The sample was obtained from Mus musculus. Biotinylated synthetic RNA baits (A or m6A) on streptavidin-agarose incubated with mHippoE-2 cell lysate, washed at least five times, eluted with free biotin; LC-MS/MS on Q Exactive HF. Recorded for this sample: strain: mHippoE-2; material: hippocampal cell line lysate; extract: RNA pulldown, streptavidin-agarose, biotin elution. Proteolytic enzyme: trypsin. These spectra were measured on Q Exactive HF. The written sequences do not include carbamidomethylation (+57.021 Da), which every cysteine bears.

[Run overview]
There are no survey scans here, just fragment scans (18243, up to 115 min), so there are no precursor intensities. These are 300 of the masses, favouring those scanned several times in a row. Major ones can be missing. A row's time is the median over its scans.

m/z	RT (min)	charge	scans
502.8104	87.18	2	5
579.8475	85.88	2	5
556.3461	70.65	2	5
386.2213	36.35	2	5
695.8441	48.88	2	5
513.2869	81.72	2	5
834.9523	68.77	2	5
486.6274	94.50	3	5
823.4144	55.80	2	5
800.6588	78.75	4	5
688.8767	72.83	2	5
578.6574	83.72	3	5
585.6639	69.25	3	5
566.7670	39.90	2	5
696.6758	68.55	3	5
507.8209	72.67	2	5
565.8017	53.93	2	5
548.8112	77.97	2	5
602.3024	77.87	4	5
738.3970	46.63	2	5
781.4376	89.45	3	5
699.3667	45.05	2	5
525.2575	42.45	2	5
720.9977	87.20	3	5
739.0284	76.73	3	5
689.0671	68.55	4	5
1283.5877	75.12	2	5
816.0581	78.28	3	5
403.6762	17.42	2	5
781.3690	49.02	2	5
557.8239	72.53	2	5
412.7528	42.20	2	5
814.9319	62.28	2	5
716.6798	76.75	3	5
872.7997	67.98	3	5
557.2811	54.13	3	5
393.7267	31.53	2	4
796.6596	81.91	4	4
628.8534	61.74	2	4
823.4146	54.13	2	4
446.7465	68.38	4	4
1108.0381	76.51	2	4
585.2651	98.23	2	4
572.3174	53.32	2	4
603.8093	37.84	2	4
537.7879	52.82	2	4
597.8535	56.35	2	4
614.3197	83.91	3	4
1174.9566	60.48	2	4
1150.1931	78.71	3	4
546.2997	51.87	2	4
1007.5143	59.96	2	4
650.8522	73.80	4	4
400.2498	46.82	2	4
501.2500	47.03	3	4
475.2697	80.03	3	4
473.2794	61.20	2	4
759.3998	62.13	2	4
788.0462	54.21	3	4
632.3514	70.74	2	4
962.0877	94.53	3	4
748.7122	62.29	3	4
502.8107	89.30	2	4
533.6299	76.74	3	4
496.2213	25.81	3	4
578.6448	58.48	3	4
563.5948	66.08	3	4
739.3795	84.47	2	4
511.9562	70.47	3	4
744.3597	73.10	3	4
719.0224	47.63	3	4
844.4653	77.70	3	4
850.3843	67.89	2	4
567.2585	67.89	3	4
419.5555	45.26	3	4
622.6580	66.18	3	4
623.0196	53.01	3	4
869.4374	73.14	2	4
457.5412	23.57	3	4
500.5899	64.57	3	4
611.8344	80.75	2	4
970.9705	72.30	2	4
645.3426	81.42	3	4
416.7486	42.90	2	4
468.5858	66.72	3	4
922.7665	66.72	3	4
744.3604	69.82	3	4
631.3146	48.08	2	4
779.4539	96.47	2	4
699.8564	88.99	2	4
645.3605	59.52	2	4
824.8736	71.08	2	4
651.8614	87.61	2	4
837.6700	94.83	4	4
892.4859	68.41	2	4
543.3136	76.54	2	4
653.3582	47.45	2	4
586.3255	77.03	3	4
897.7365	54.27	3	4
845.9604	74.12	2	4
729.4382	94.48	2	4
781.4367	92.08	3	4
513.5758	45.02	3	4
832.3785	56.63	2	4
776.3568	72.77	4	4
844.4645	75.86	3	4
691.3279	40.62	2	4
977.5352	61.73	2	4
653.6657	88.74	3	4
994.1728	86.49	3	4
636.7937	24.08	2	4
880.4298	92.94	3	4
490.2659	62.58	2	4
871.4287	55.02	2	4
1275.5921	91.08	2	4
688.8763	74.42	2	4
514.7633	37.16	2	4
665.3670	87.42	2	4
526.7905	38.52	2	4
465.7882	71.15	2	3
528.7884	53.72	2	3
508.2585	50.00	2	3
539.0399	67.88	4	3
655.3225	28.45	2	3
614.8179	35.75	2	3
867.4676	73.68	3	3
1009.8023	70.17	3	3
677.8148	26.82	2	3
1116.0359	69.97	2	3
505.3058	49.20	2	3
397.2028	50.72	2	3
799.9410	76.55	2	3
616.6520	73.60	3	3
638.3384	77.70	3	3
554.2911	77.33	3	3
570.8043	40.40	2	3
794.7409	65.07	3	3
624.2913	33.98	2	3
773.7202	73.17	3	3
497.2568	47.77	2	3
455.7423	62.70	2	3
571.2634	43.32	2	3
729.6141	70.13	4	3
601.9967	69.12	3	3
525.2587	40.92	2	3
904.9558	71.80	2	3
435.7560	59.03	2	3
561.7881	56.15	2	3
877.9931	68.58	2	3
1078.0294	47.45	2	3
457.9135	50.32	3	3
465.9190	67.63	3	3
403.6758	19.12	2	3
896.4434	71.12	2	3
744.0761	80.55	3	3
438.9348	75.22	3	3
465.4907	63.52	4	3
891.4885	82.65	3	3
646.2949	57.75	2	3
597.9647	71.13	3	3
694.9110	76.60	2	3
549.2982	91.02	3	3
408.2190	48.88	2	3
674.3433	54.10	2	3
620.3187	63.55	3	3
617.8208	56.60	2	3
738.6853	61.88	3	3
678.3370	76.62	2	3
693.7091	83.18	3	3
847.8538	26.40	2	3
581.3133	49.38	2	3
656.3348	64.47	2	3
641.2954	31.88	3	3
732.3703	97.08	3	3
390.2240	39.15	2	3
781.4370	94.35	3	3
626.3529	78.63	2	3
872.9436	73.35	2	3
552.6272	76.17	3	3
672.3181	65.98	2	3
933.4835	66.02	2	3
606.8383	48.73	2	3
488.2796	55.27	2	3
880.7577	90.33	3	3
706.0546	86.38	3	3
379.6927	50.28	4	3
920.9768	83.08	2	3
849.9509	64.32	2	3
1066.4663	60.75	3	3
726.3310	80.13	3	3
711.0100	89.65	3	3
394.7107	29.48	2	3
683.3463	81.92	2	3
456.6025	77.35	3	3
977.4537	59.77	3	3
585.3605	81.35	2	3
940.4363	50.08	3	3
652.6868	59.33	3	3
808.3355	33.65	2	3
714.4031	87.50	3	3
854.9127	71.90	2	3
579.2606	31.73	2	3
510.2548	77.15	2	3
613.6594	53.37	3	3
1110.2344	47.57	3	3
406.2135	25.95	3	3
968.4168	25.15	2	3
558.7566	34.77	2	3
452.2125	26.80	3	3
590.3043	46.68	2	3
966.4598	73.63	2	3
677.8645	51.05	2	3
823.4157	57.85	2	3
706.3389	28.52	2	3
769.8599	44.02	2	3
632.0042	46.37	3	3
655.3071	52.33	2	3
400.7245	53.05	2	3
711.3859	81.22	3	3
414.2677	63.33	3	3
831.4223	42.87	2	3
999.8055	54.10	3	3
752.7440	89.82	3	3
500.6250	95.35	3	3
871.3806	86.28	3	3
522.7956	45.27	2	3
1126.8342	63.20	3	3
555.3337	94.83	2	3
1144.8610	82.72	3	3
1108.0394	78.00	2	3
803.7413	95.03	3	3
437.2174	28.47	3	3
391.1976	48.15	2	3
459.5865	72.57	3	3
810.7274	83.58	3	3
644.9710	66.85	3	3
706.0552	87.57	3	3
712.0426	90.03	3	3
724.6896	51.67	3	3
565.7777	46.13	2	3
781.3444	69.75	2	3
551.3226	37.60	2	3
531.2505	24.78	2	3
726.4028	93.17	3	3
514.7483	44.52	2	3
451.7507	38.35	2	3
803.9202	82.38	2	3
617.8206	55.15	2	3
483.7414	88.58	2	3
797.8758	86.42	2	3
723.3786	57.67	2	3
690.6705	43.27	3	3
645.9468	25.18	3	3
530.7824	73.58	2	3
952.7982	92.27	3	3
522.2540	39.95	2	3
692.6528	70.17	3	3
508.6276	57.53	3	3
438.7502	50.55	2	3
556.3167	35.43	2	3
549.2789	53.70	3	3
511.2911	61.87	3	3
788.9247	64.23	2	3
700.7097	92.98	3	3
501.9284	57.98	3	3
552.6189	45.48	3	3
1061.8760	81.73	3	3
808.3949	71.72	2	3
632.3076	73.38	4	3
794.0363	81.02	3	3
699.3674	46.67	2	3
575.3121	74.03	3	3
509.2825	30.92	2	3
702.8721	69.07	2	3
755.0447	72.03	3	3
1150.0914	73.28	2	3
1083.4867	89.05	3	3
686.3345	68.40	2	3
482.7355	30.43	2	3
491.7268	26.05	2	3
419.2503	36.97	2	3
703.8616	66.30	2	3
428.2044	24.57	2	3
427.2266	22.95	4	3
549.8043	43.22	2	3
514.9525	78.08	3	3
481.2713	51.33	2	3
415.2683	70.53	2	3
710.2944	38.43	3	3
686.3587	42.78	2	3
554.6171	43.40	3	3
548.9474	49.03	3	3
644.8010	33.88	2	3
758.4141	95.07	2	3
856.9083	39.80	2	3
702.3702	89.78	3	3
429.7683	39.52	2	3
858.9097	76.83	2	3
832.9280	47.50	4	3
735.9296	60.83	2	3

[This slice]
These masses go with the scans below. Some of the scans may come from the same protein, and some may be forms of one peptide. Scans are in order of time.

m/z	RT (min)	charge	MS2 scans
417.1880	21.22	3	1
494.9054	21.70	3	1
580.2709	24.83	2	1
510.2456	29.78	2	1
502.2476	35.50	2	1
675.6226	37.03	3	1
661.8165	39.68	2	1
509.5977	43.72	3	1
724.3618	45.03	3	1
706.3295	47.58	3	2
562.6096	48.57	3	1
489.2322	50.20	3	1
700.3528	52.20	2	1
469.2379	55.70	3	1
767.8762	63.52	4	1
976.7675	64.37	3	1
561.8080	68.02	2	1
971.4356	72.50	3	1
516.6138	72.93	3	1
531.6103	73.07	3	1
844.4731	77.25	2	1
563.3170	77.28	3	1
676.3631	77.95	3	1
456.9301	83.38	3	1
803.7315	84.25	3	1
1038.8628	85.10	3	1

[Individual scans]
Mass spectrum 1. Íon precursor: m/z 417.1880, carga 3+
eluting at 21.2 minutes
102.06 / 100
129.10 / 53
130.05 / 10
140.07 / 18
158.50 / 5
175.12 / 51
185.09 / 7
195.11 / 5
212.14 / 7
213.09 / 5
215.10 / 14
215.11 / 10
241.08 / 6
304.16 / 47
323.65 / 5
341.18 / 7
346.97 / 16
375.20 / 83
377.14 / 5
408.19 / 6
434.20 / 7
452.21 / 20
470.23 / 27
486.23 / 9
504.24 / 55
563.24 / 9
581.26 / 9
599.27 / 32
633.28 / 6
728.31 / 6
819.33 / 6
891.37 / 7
Fragment annotation: a1 = 102.06; y3 = 375.20; y4 = 504.24; y1 = 175.12; y2 = 304.16; b5-H2O = 599.27; b4-H2O = 470.23; y4-H2O = 486.23; y7 = 891.37; b3-H2O = 341.18; y5 = 633.28; b6-H2O = 728.31; b2-H2O = 213.09
Suggested sequence: ETKEEEEAER (99%)
From: E3 ubiquitin-protein ligase UBR5 (Ubr5, Q80TP3)

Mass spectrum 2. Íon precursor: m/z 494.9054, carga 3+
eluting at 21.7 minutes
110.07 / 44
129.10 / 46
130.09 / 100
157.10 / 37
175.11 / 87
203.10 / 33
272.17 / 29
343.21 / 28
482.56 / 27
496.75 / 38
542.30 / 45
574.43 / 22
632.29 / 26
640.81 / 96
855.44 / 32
Fragment annotation: y13^2+ = 640.81; a2 = 175.11; y5 = 542.30; Imm-H = 110.07; y10^2+ = 496.75; b2 = 203.10; y9 = 855.44; y2 = 272.17; y3 = 343.21; y13-NH3^2+ = 632.29
Suggested sequence: TTNSSHANGAAQAPR (90%)
From: E3 ubiquitin-protein ligase UBR5 (Ubr5, Q80TP3)

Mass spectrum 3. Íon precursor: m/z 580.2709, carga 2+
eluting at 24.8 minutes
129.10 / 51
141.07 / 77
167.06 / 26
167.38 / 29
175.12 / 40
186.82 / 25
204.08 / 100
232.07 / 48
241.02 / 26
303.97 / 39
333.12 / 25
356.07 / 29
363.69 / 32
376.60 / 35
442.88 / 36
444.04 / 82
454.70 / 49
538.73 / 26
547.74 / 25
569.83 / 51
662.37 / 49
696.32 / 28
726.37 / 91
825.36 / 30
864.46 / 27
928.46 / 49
Fragment annotation: a2 = 204.08; y6 = 726.37; y6-CH4SO = 662.37; y8 = 928.46; b2 = 232.07; y1 = 175.12; y6^2+ = 363.69; b3 = 333.12
Suggested sequence: CATTPM(ox)AVHR (90%)
From: E3 ubiquitin-protein ligase UBR5 (Ubr5, Q80TP3)

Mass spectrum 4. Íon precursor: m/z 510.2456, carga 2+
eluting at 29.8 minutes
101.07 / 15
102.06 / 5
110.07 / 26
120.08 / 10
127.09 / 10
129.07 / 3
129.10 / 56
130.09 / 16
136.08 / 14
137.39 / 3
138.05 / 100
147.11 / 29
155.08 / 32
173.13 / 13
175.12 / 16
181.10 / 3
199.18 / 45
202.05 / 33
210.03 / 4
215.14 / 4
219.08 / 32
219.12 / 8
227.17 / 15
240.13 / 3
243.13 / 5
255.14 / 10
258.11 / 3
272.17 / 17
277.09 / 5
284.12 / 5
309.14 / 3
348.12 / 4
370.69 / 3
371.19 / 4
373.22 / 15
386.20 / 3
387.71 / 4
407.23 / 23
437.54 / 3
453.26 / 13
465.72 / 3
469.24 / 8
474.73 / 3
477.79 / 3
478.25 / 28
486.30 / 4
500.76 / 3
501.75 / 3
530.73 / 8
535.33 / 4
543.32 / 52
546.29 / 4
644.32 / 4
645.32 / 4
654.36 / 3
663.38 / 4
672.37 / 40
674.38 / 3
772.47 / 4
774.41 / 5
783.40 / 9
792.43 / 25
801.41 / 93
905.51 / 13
Fragment annotation: y7 = 801.41; y5 = 543.32; y6 = 672.37; b2 = 219.08; b2-CH4SO = 155.08; p-CH4SO^2+ = 478.25; y2 = 272.17; y1 = 175.12; y3 = 373.22; y2-NH3 = 255.14; y7-H2O = 783.40; b3-CH4SO = 284.12; Imm-E = 102.06; b3 = 348.12; y4 = 486.30; y8^2+ = 474.73; y6-H2O = 654.36; y8-H2O^2+ = 465.72
Suggested sequence: AM(ox)EEGLTPR (99%)
From: Methionine--tRNA ligase, cytoplasmic (Mars1, Q68FL6)

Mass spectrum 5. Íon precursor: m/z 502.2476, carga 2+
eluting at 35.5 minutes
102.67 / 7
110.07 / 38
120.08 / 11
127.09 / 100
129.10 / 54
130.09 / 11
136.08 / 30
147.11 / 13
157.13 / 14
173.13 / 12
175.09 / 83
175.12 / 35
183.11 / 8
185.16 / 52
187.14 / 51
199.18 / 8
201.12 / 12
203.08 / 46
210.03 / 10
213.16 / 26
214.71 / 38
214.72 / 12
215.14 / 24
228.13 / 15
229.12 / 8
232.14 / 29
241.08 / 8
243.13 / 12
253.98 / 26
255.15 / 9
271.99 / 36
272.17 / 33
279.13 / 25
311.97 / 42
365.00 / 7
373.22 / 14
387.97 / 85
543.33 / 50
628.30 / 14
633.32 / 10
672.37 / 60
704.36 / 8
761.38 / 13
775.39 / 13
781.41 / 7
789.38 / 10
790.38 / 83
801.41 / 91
Compared with scan 4, the neutral mass is about 16.00 Da lighter. Recurring here: that scan's y1, y2, y3, y5, y6 and y7. Shifted by that mass: scan 4's b2 to 203.08.
Fragment annotation: y7 = 801.41; a2 = 175.09; y6 = 672.37; y5 = 543.33; b2 = 203.08; y1 = 175.12; y2 = 272.17; y3 = 373.22; y2-NH3 = 255.15
Suggested sequence: AMEEGLTPR (99%)
From: Methionine--tRNA ligase, cytoplasmic (Mars1, Q68FL6)

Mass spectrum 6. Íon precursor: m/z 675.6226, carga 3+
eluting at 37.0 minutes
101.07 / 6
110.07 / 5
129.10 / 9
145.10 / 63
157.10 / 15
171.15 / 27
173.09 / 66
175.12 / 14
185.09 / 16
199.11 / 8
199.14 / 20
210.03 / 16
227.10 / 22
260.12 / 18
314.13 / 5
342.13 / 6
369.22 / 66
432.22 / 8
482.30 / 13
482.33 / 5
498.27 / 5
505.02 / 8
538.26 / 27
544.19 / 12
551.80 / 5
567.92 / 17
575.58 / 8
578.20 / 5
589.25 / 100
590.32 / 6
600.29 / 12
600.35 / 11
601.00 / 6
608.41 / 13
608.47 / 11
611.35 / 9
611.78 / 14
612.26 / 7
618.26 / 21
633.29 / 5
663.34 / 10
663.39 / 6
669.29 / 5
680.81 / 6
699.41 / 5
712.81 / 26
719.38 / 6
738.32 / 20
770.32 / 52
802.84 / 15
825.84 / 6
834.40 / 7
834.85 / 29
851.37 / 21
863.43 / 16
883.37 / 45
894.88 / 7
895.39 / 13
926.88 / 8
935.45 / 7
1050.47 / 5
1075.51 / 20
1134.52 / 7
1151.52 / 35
Fragment annotation: y15^3+ = 589.25; b2 = 173.09; y3 = 369.22; a2 = 145.10; y13^2+ = 770.32; y15^2+ = 883.37; y14^2+ = 834.85; y9^2+ = 538.26; y12^2+ = 712.81; internal PE = 227.10; y16^3+ = 618.26; y15-CH4SO^2+ = 851.37; y13-CH4SO^2+ = 738.32; y9 = 1075.51; b3 = 260.12; internal SP = 185.09; y7 = 863.43; internal SP-CO = 157.10; y14-CH4SO^2+ = 802.84; y1 = 175.12; y10^2+ = 611.78; y16-CH4SO^2+ isotope = 895.39; internal PEDSD = 544.19; y5 = 611.35; internal PE-CO = 199.11; y7^2+ = 432.22; y16^2+ = 926.88; y16-CH4SO^2+ = 894.88; y12-CH4SO^2+ = 680.81; y14-H2O^2+ = 825.84; internal PED = 342.13; internal SPE = 314.13; y11^2+ = 669.29; y4 = 498.27; Imm-H = 110.07
Suggested sequence: TASPEDSDM(ox)PDHDLEPPR (99%)
From: E3 ubiquitin-protein ligase UBR5 (Ubr5, Q80TP3)

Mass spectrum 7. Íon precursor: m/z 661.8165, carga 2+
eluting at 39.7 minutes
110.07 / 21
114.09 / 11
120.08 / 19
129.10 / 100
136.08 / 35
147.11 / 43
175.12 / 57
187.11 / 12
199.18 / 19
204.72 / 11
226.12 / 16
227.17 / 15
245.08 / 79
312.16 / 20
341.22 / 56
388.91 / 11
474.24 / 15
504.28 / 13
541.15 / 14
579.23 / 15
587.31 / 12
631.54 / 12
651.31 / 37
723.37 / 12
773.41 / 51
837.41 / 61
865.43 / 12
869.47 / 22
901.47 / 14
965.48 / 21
Fragment annotation: b2 = 245.08; y7 = 837.41; y1 = 175.12; y7-CH4SO = 773.41; y5 = 651.31; y8 = 965.48; y8-H2O^2+ = 474.24; y8-CH4SO = 901.47; y4 = 504.28; y5-CH4SO = 587.31
Suggested sequence: EDIQSVM(ox)TEVR (99%)
From: Coatomer subunit beta (Copb1, Q9JIF7)

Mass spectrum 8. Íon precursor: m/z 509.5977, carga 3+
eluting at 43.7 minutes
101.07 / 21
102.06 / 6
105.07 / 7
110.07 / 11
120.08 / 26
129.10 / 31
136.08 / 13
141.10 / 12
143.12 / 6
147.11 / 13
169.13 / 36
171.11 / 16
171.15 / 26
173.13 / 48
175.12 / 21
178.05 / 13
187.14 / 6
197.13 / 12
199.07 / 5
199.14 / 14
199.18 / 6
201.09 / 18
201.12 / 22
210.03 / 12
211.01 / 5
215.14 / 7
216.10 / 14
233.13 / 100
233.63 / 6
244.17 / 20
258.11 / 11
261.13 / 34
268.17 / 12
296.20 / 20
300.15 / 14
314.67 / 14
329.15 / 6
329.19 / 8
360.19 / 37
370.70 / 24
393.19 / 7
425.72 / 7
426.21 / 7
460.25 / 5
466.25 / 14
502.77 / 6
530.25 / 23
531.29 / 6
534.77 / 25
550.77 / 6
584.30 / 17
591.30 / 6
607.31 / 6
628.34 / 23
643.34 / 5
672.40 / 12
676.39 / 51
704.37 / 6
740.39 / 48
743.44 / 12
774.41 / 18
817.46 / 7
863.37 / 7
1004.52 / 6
Fragment annotation: a2 = 233.13; y6-CH4SO = 676.39; y6 = 740.39; b3 = 360.19; b2 = 261.13; y9^2+ = 534.77; y6^2+ = 370.70; y4 = 530.25; Imm-Q = 101.07; y1 = 175.12; b3-CH4SO = 296.20; y10^2+ = 584.30; internal VAE = 300.15; y4-CH4SO = 466.25; b2-CH4SO = 197.13; Imm-H = 110.07; y3-CH4SO = 329.19; y7-NH3^2+ = 426.21; y3 = 393.19; y9-CH4SO = 1004.52; y9-CH4SO^2+ = 502.77; internal AEQ = 329.15; Imm-E = 102.06; y5 = 643.34
Suggested sequence: M(ox)LVVAEQPLHAM(ox)R (99%)
From: E3 ubiquitin-protein ligase UBR5 (Ubr5, Q80TP3)

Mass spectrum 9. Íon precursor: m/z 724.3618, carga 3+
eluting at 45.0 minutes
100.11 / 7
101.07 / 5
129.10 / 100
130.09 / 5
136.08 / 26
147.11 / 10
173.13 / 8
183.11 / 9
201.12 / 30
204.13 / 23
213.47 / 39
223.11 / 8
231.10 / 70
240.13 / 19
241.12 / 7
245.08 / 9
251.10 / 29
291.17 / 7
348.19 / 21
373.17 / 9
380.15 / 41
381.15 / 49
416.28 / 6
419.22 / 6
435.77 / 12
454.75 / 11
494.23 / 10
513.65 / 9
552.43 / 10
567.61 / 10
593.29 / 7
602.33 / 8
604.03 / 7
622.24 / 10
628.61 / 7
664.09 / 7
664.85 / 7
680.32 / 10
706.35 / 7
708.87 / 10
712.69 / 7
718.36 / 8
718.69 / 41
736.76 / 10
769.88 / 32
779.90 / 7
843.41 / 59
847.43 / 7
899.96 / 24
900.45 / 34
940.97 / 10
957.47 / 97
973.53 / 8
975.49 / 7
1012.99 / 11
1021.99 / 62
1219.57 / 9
Fragment annotation: y1-H2O = 129.10; y19^2+ = 957.47; y20^2+ = 1021.99; y17^2+ = 843.41; p-NH3^3+ = 718.69; y18^2+ isotope = 900.45; y16^2+ = 769.88; internal YS = 251.10; Imm-Y = 136.08; y18^2+ = 899.96; y2 = 204.13; y4 = 348.19; b2-H2O = 240.13; b20^2+ = 1012.99; y8 = 680.32; y1 = 147.11; b3 = 373.17; internal ED = 245.08; p-H2O^3+ = 718.36; internal YS-CO = 223.11; y3 = 291.17; y7 = 593.29; b12^2+ = 664.85; b2-NH3 = 241.12; y5 = 419.22; y1-NH3 = 130.09; Imm-Q = 101.07
Suggested sequence: KEDLFGRPSQGLYSSSAGSGK (99%)
From: E3 ubiquitin-protein ligase UBR5 (Ubr5, Q80TP3)

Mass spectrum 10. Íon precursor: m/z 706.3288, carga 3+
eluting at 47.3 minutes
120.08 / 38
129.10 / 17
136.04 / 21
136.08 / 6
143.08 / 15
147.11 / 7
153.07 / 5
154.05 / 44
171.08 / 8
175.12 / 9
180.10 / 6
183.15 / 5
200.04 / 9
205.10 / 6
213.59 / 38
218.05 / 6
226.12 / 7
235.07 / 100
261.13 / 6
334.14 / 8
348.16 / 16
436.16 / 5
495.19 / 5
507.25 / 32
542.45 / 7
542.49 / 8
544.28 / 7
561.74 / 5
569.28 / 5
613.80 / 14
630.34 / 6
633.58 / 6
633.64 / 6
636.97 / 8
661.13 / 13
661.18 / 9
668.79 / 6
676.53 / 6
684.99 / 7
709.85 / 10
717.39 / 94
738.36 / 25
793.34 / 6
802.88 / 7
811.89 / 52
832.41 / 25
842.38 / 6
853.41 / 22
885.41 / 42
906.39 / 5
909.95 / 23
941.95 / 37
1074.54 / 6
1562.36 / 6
Fragment annotation: b2 = 235.07; y7 = 717.39; y15^2+ = 811.89; y16^2+ = 885.41; Imm-F = 120.08; y17^2+ = 941.95; y5 = 507.25; y14^2+ = 738.36; y8 = 832.41; y17-CH4SO^2+ = 909.95; y16-CH4SO^2+ = 853.41; b3 = 348.16; y13^2+ = 709.85; y1 = 175.12; b2-CH4SO = 171.08; p-CH4SO^3+ = 684.99; y15-H2O^2+ = 802.88; internal FG = 205.10; y10 = 1074.54; internal M(ox)I = 261.13; b4 = 495.19
Suggested sequence: SM(ox)IM(ox)FGSQENKDPLSASSR (99%)
From: E3 ubiquitin-protein ligase UBR5 (Ubr5, Q80TP3)

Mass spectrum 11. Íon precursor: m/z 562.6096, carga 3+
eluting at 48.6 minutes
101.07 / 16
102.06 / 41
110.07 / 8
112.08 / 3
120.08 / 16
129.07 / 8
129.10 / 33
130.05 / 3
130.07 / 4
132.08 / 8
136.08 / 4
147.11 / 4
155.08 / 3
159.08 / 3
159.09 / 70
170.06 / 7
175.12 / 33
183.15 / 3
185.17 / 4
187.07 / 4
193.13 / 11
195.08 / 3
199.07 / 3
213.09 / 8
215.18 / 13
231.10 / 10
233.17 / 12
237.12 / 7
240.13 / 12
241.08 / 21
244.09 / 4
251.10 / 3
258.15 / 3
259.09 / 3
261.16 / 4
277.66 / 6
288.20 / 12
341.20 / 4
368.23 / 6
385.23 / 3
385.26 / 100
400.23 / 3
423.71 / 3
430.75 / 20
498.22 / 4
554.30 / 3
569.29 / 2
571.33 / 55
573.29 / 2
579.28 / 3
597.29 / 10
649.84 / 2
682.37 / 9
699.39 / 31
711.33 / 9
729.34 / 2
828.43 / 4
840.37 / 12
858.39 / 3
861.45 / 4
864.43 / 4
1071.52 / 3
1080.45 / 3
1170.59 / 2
Fragment annotation: y3 = 385.26; Imm-W = 159.09; y4 = 571.33; a1 = 102.06; y1 = 175.12; y5 = 699.39; b2-H2O = 241.08; Imm-Q = 101.07; b7-H2O = 840.37; y2 = 288.20; internal EK-H2O = 240.13; y3^2+ = 193.13; a2 = 231.10; b5-H2O = 597.29; y5-NH3 = 682.37; b6-H2O = 711.33; y4-NH3^2+ = 277.66; y3-NH3 = 368.23; b4-H2O = 498.22; y6 = 828.43; internal NE = 244.09; internal EK = 258.15; y8 = 1071.52; b2 = 259.09; y4-NH3 = 554.30; b7 = 858.39; b6 = 729.34; y9 = 1170.59; y10^2+ = 649.84
Suggested sequence: EEEKVNEEQWPLR (99%)
From: E3 ubiquitin-protein ligase UBR5 (Ubr5, Q80TP3)

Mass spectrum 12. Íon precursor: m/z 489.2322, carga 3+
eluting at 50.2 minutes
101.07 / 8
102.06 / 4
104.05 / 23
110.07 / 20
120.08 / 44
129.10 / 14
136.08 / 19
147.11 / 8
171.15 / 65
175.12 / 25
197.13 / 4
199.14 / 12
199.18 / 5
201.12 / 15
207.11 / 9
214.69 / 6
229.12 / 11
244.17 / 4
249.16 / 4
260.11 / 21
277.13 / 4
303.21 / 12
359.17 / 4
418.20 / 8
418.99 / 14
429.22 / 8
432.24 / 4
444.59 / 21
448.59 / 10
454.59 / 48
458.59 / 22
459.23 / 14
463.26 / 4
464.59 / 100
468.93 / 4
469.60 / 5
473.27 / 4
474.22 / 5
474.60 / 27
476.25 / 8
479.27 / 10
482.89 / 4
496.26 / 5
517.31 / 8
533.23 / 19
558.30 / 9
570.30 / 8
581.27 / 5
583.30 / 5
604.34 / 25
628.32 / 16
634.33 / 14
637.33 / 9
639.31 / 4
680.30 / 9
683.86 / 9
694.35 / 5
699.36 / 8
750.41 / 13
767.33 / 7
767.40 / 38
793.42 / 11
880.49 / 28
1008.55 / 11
Fragment annotation: Imm-F = 120.08; y1 = 175.12; y4 = 533.23; b5 = 628.32; y5 = 680.30; b6 = 699.36; y3 = 418.20; y6 = 767.33; Imm-E = 102.06
Suggested sequence: RWLDGASFDNER (90%)
From: E3 ubiquitin-protein ligase UBR5 (Ubr5, Q80TP3)

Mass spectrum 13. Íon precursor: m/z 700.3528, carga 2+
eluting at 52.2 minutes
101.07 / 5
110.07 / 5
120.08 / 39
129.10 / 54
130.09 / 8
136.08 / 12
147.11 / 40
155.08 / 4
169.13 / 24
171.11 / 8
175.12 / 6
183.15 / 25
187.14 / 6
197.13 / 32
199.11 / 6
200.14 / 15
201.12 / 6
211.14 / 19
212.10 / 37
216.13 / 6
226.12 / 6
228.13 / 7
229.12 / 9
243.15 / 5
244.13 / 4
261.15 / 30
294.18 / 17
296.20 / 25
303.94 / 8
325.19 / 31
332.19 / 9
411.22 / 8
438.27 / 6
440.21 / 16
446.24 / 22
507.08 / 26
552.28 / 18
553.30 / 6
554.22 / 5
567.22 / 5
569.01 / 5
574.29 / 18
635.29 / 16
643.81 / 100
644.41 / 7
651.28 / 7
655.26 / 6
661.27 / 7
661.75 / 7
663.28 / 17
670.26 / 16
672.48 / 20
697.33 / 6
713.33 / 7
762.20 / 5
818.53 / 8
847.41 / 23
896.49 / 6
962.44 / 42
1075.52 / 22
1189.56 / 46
Fragment annotation: y11^2+ = 643.81; y1-H2O = 129.10; y10 = 1189.56; y8 = 962.44; y1 = 147.11; internal PN = 212.10; b3 = 325.19; y2 = 261.15; a2 = 183.15; y7 = 847.41; y4 = 446.24; y9 = 1075.52; b2 = 211.14; y5 = 574.29; y11-NH3^2+ = 635.29; internal PNLD = 440.21; internal NL-CO = 200.14; internal LD = 229.12; y3 = 332.19; y1-NH3 = 130.09; internal NL = 228.13; b6 = 713.33; internal LD-CO = 201.12; b4 = 438.27; b5 = 553.30; Imm-Q = 101.07; y2-H2O = 243.15; y2-NH3 = 244.13
Suggested sequence: LPNLDCIQNANK (99%)
From: E3 ubiquitin-protein ligase UBR5 (Ubr5, Q80TP3)

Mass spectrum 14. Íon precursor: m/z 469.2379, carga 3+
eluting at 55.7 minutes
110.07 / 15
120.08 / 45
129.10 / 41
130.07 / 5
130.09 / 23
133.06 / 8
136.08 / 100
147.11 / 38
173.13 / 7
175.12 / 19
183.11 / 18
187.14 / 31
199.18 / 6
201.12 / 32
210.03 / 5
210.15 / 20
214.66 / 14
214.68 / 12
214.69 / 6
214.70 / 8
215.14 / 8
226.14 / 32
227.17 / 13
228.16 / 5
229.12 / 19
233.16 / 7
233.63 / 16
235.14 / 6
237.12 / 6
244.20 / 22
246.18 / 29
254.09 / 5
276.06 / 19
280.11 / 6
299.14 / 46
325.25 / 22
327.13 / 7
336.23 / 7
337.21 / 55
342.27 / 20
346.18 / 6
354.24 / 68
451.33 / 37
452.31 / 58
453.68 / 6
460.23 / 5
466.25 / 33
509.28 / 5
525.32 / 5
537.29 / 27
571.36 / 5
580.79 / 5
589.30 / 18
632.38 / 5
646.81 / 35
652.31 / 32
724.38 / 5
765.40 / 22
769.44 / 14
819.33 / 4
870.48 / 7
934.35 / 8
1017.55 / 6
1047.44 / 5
Fragment annotation: Imm-F = 120.08; y1-H2O = 129.10; y1 = 147.11; y10^2+ = 646.81; a2 = 201.12; y2 = 246.18; y1-NH3 = 130.09; b2 = 229.12; y9^2+ = 589.30; Imm-H = 110.07; y6 = 769.44; b7 = 934.35; y7 = 870.48; y8 = 1017.55; y5 = 632.38; y8^2+ = 509.28; y9-NH3^2+ = 580.79; b8 = 1047.44
Suggested sequence: LDCFTHCLIVK (99%)
From: E3 ubiquitin-protein ligase UBR5 (Ubr5, Q80TP3)

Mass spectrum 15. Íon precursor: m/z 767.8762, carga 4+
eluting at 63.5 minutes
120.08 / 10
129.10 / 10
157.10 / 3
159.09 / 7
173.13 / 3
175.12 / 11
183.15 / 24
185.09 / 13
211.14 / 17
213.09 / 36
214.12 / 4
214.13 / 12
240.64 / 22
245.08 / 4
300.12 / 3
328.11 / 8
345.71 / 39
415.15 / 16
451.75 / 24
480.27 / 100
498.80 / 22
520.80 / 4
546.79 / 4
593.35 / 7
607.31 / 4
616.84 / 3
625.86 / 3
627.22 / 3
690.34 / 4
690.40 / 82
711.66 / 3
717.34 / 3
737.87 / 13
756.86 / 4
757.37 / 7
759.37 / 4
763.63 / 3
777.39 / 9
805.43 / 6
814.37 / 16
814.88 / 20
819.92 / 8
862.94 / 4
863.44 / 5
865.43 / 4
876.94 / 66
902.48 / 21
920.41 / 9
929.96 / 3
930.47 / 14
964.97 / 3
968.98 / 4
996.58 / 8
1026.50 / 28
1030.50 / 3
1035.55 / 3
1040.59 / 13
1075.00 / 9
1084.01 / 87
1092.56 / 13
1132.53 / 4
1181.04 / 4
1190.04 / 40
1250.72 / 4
Fragment annotation: y4 = 480.27; b20^2+ = 1084.01; y6 = 690.40; b16^2+ = 876.94; b22^2+ = 1190.04; y6^2+ = 345.71; internal DP = 213.09; b19^2+ = 1026.50; y8^2+ = 451.75; internal PL-CO = 183.15; y4^2+ = 240.64; y8 = 902.48; internal PL = 211.14; internal PSDD = 415.15; internal PS = 185.09; y1 = 175.12; Imm-F = 120.08; b20-H2O^2+ = 1075.00; internal DDP = 328.11; b15^2+ = 819.92; y5 = 593.35; y7 = 805.43; b18^2+ = 968.98; y10 = 1132.53; b22-H2O^2+ = 1181.04; internal PSD = 300.12; internal PSDDPD = 627.22; p-NH3^4+ = 763.63; internal PS-CO = 157.10
Suggested sequence: (pyro)-QLSIDTRPFRPASEGNPSDDPDPLPAHR (90%)
From: E3 ubiquitin-protein ligase UBR5 (Ubr5, Q80TP3)

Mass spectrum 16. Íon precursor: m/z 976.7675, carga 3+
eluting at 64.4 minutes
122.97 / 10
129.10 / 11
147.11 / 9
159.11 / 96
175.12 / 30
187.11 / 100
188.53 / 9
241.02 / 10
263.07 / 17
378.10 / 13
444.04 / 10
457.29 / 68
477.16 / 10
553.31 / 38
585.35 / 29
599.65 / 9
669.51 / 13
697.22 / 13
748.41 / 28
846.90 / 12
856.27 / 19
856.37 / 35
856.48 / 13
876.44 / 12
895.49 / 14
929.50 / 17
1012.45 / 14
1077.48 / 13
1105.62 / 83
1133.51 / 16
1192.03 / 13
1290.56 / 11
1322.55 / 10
Fragment annotation: b2 = 187.11; a2 = 159.11; y9 = 1105.62; y4 = 457.29; y9^2+ = 553.31; y1 = 175.12; y5 = 585.35; y6 = 748.41; internal DM(ox) = 263.07; y20^2+ = 1133.51; y18^2+ = 1012.45; internal DM(ox)D = 378.10; y15^2+ = 846.90; internal VDM(ox)D = 477.16
Suggested sequence: SVVDM(ox)DLEDTDDGDDNAPLFYQPGKR (90%)
From: E3 ubiquitin-protein ligase UBR5 (Ubr5, Q80TP3)

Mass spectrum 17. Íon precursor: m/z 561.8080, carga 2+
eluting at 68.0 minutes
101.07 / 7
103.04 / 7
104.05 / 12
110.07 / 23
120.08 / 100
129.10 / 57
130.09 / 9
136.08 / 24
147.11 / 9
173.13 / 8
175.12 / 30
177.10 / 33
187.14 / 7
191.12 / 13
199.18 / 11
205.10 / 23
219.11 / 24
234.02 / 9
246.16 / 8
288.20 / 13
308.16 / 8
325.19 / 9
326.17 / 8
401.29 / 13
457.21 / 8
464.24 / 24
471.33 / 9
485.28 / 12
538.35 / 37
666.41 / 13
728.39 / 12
Fragment annotation: y4 = 538.35; y1 = 175.12; Imm-H = 110.07; y5 = 666.41; y3 = 401.29; y2 = 288.20; Imm-M = 104.05; y5-NH3^2+ = 325.19; b3-H2O = 308.16; b4 = 457.21; b3 = 326.17; Imm-Q = 101.07
Suggested sequence: (pyro)-QTLMQHILR (99%)
From: E3 ubiquitin-protein ligase UBR5 (Ubr5, Q80TP3)

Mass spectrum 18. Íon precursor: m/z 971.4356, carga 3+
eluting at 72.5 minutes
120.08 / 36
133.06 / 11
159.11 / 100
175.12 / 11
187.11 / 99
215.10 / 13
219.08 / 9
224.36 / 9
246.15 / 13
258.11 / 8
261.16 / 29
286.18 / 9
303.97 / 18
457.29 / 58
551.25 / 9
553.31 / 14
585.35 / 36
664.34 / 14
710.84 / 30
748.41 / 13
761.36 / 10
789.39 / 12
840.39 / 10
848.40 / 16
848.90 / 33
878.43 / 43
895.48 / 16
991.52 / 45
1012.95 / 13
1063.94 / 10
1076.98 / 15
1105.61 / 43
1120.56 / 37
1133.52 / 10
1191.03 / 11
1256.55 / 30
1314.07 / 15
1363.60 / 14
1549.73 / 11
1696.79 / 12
Compared with scan 16, this peptide measures about 16.00 Da lighter. The peaks in common include scan 16's b2, y1, y4, y5, y6, y9, y9^2+ and y20^2+.
Fragment annotation: a2 = 159.11; b2 = 187.11; y4 = 457.29; y9 = 1105.61; Imm-F = 120.08; y5 = 585.35; y22^2+ = 1256.55; internal LF = 261.16; y7 = 895.48; y19^2+ = 1076.98; y23^2+ = 1314.07; y24^2+ = 1363.60; y9^2+ = 553.31; y6 = 748.41; internal VD = 215.10; y14^2+ = 789.39; y21^2+ = 1191.03; y1 = 175.12; y20^2+ = 1133.52; b3 = 286.18
Suggested sequence: SVVDMDLEDTDDGDDNAPLFYQPGKR (99%)
From: E3 ubiquitin-protein ligase UBR5 (Ubr5, Q80TP3)

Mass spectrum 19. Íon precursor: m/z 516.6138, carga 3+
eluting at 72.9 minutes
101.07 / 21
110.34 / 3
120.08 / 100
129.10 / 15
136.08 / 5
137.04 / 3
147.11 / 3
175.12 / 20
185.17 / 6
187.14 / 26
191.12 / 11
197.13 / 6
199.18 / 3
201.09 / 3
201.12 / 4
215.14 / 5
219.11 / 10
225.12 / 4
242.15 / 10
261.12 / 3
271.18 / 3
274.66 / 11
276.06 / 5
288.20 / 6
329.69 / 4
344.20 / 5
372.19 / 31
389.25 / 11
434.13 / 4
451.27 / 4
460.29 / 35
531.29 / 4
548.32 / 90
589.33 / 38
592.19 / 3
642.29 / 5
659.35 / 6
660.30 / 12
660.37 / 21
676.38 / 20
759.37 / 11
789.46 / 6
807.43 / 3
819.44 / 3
Fragment annotation: y4 = 548.32; Imm-Q = 101.07; y1 = 175.12; y5 = 676.38; b6 = 660.30; y4^2+ = 274.66; b7 = 759.37; y2 = 288.20; y6 = 789.46; y5-NH3 = 659.35; Imm-Y = 136.08; b6-H2O = 642.29; y4-NH3 = 531.29; y3 = 451.27; internal CDSA = 434.13; y2-NH3 = 271.18; a2 = 199.18
Suggested sequence: LLCDSAVLQPYLR (99%)
From: E3 ubiquitin-protein ligase UBR5 (Ubr5, Q80TP3)

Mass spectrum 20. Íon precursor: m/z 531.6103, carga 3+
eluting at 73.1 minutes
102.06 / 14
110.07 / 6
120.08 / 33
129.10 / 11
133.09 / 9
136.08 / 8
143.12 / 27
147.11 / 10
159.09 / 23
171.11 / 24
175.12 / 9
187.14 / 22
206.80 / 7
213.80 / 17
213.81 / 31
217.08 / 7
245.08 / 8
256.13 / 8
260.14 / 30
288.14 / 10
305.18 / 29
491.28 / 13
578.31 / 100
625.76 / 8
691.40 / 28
Fragment annotation: y6 = 578.31; internal TW-CO = 260.14; y3 = 305.18; y7 = 691.40; a2 = 143.12; b2 = 171.11; Imm-W = 159.09; Imm-E = 102.06; y5 = 491.28; y1-H2O = 129.10; internal TW = 288.14; y1 = 147.11; internal DE = 245.08; internal DE-CO = 217.08
Suggested sequence: VATWVDETLSSVASK (90%)
From: E3 ubiquitin-protein ligase UBR5 (Ubr5, Q80TP3)

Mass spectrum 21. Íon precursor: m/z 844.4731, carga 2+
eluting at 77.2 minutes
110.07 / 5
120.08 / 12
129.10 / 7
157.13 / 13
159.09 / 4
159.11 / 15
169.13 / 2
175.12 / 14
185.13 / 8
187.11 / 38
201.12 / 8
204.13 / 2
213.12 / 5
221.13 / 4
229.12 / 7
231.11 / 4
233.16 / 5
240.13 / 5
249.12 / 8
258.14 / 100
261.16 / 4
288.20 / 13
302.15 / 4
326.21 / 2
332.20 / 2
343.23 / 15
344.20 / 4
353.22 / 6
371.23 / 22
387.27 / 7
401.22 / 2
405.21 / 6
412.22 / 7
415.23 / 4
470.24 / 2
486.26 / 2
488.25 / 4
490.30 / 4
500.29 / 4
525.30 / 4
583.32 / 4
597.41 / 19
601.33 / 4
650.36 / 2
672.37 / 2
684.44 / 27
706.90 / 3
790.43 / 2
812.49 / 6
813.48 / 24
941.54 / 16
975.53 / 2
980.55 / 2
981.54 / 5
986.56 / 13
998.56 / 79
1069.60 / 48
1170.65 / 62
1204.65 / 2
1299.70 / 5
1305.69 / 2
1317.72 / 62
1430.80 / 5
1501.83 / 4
Fragment annotation: b3 = 258.14; y9 = 998.56; y11 = 1170.65; y12 = 1317.72; y10 = 1069.60; b2 = 187.11; y6 = 684.44; y7 = 813.48; b4 = 371.23; y5 = 597.41; y8 = 941.54; a2 = 159.11; a4 = 343.23; y1 = 175.12; y2 = 288.20; internal AI-CO = 157.13; Imm-F = 120.08; internal FT = 249.12; internal AI = 185.13; y3 = 387.27; b4-H2O = 353.22; y9-NH3 = 981.54; b3-H2O = 240.13; internal IF-CO = 233.16; y13 = 1430.80; y12-H2O = 1299.70; b6-H2O = 601.33; internal IF = 261.16; internal FT-H2O = 231.11; y14 = 1501.83; b5-H2O = 500.29; internal FT-CO = 221.13; y13-H2O^2+ = 706.90; y12-H2O^2+ = 650.36; internal AIF = 332.20; y9-H2O = 980.55; b7-H2O = 672.37
Suggested sequence: SVAIFTAGQESPIVLR (99%)
From: E3 ubiquitin-protein ligase UBR5 (Ubr5, Q80TP3)

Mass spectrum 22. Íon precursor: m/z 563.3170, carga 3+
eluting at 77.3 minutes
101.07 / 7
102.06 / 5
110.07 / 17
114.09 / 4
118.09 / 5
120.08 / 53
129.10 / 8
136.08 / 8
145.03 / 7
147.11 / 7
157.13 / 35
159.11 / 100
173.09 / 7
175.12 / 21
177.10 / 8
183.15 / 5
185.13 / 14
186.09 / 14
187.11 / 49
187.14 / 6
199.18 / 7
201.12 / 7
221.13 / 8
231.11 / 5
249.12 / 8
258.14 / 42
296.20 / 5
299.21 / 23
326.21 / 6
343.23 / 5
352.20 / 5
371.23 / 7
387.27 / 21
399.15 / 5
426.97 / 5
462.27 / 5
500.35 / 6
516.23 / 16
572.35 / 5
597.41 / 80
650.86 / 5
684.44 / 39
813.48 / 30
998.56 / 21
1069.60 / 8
Same neutral mass as scan 21, in a different charge state and at about the same time. Recurring here: that scan's b4, y1, y3, y5, y6, y7, y9 and y10.
Fragment annotation: a2 = 159.11; y5 = 597.41; Imm-F = 120.08; b2 = 187.11; b3 = 258.14; y6 = 684.44; internal AI-CO = 157.13; y7 = 813.48; y5^2+ = 299.21; y1 = 175.12; y9 = 998.56; y3 = 387.27; internal AI = 185.13; internal GQ = 186.09; y10 = 1069.60; internal FT = 249.12; internal FT-CO = 221.13; Imm-Q = 101.07; internal TA = 173.09; b4 = 371.23; y4 = 500.35; Imm-E = 102.06; y8-H2O^2+ = 462.27; internal FT-H2O = 231.11; a4 = 343.23
Suggested sequence: SVAIFTAGQESPIVLR (99%)
From: E3 ubiquitin-protein ligase UBR5 (Ubr5, Q80TP3)

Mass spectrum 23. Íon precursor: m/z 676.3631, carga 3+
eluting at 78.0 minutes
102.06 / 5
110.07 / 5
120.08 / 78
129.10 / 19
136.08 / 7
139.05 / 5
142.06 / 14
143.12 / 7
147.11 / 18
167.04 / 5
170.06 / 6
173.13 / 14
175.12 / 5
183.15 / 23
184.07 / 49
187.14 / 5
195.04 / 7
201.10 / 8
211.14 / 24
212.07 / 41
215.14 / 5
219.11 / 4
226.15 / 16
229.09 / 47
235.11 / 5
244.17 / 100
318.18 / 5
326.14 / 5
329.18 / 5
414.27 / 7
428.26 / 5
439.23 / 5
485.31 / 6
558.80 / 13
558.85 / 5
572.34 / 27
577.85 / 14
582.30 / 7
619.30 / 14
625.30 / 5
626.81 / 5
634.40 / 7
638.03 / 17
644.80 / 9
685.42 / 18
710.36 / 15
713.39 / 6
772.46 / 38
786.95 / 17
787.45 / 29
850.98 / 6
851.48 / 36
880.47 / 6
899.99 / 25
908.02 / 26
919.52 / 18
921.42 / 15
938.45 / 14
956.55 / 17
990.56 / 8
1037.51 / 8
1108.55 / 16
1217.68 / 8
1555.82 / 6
Fragment annotation: y2 = 244.17; Imm-F = 120.08; b2 = 229.09; b2-NH3 = 212.07; y8 = 772.46; y6 = 572.34; y18^2+ = 899.99; internal PL = 211.14; internal PL-CO = 183.15; y1-H2O = 129.10; y7 = 685.42; y9 = 919.52; y1 = 147.11; b11 = 1108.55; y2-H2O = 226.15; b9-NH3 = 921.42; b9 = 938.45; b12-H2O^2+ = 619.30; a2 = 201.10; y10 = 990.56; b10 = 1037.51; y13 = 1217.68; y4 = 414.27; Imm-Y = 136.08; internal PLYHA = 582.30; y5 = 485.31; y15^2+ = 713.39; internal FS = 235.11; Imm-H = 110.07; b4 = 439.23; b3 = 326.14; internal VAF = 318.18; internal ISAG = 329.18; internal AF = 219.11
Suggested sequence: NNPLYHAGAVAFSISAGIPK (99%)
From: E3 ubiquitin-protein ligase UBR5 (Ubr5, Q80TP3)

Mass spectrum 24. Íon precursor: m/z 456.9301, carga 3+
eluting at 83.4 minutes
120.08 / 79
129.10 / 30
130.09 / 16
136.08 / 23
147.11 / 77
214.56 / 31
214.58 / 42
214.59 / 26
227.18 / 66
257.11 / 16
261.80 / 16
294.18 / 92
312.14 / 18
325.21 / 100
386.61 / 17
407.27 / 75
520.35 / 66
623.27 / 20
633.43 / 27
Fragment annotation: no assignments
Suggested sequence: no peptide assigned

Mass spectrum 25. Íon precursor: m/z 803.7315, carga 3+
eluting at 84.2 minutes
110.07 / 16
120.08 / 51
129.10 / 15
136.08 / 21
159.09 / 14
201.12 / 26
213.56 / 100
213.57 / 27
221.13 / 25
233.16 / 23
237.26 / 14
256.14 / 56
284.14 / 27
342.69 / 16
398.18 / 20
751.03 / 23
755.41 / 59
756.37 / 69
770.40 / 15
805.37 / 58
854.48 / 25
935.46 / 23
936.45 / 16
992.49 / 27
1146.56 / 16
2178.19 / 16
Fragment annotation: y20^3+ = 756.37; y7 = 755.41; y18^2+ = 992.49; y8 = 854.48; y17^2+ = 935.46; internal PWN = 398.18; y6^2+ = 342.69; Imm-H = 110.07; y14^2+ = 770.40; Imm-W = 159.09
Suggested sequence: AAPWNSQDTQDLDIVAHTLTGR (90%)
From: Rho GTPase-activating protein 31 (Arhgap31, A6X8Z5)

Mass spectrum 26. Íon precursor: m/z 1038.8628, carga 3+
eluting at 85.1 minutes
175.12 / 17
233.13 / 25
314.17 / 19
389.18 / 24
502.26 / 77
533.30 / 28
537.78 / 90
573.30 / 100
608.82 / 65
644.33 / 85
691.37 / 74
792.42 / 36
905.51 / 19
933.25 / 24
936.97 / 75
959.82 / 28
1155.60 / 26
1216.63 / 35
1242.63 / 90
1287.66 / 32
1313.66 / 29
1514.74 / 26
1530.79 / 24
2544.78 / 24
Fragment annotation: b13^2+ = 573.30; b12^2+ = 537.78; y12 = 1242.63; b15^2+ = 644.33; b11^2+ = 502.26; b21^2+ = 936.97; y7 = 691.37; b14^2+ = 608.82; y8 = 792.42; b14 = 1216.63; b15 = 1287.66; y13 = 1313.66; y5 = 533.30; y11 = 1155.60; y15 = 1514.74; y9 = 905.51; internal ALE = 314.17; y1 = 175.12
Suggested sequence: RSGTISTSAAAAAAALEASNASSYLTSASSLAR (90%)
From: E3 ubiquitin-protein ligase UBR5 (Ubr5, Q80TP3)

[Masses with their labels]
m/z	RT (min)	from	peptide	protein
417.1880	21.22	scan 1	ETKEEEEAER	Ubr5
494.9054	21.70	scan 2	TTNSSHANGAAQAPR	Ubr5
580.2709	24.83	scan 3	CATTPM(ox)AVHR	Ubr5
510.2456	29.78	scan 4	AM(ox)EEGLTPR	Mars1
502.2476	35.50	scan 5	AMEEGLTPR	Mars1
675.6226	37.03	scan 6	TASPEDSDM(ox)PDHDLEPPR	Ubr5
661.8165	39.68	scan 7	EDIQSVM(ox)TEVR	Copb1
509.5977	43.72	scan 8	M(ox)LVVAEQPLHAM(ox)R	Ubr5
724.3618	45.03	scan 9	KEDLFGRPSQGLYSSSAGSGK	Ubr5
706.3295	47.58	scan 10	SM(ox)IM(ox)FGSQENKDPLSASSR	Ubr5
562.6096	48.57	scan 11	EEEKVNEEQWPLR	Ubr5
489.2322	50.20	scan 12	RWLDGASFDNER	Ubr5
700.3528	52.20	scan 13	LPNLDCIQNANK	Ubr5
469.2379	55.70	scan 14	LDCFTHCLIVK	Ubr5
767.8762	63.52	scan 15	(pyro)-QLSIDTRPFRPASEGNPSDDPDPLPAHR	Ubr5
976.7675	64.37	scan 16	SVVDM(ox)DLEDTDDGDDNAPLFYQPGKR	Ubr5
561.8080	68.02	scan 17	(pyro)-QTLMQHILR	Ubr5
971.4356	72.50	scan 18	SVVDMDLEDTDDGDDNAPLFYQPGKR	Ubr5
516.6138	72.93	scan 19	LLCDSAVLQPYLR	Ubr5
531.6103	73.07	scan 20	VATWVDETLSSVASK	Ubr5
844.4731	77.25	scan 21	SVAIFTAGQESPIVLR	Ubr5
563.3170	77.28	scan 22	SVAIFTAGQESPIVLR	Ubr5
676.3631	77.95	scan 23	NNPLYHAGAVAFSISAGIPK	Ubr5
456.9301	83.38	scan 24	unknown	-
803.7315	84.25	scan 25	AAPWNSQDTQDLDIVAHTLTGR	Arhgap31
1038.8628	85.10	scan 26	RSGTISTSAAAAAAALEASNASSYLTSASSLAR	Ubr5

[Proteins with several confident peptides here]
- Scans 1, 2, 3, 6, 8, 9, 10, 11, 12, 13, 14, 15, 16, 17, 18, 19, 20, 21, 22, 23 and 26: 19 peptides of E3 ubiquitin-protein ligase UBR5 (Ubr5, Q80TP3). These scans cover residues 315-326, 437-451, 532-551, 636-648, 792-807, 868-876, 931-940, 1085-1097, 1300-1317, 1335-1353, 1374-1384, 1692-1706, 1748-1780, 2057-2077, 2261-2270, 2303-2314, 2361-2388, 2479-2504 and 2636-2648 of its 2792 residues.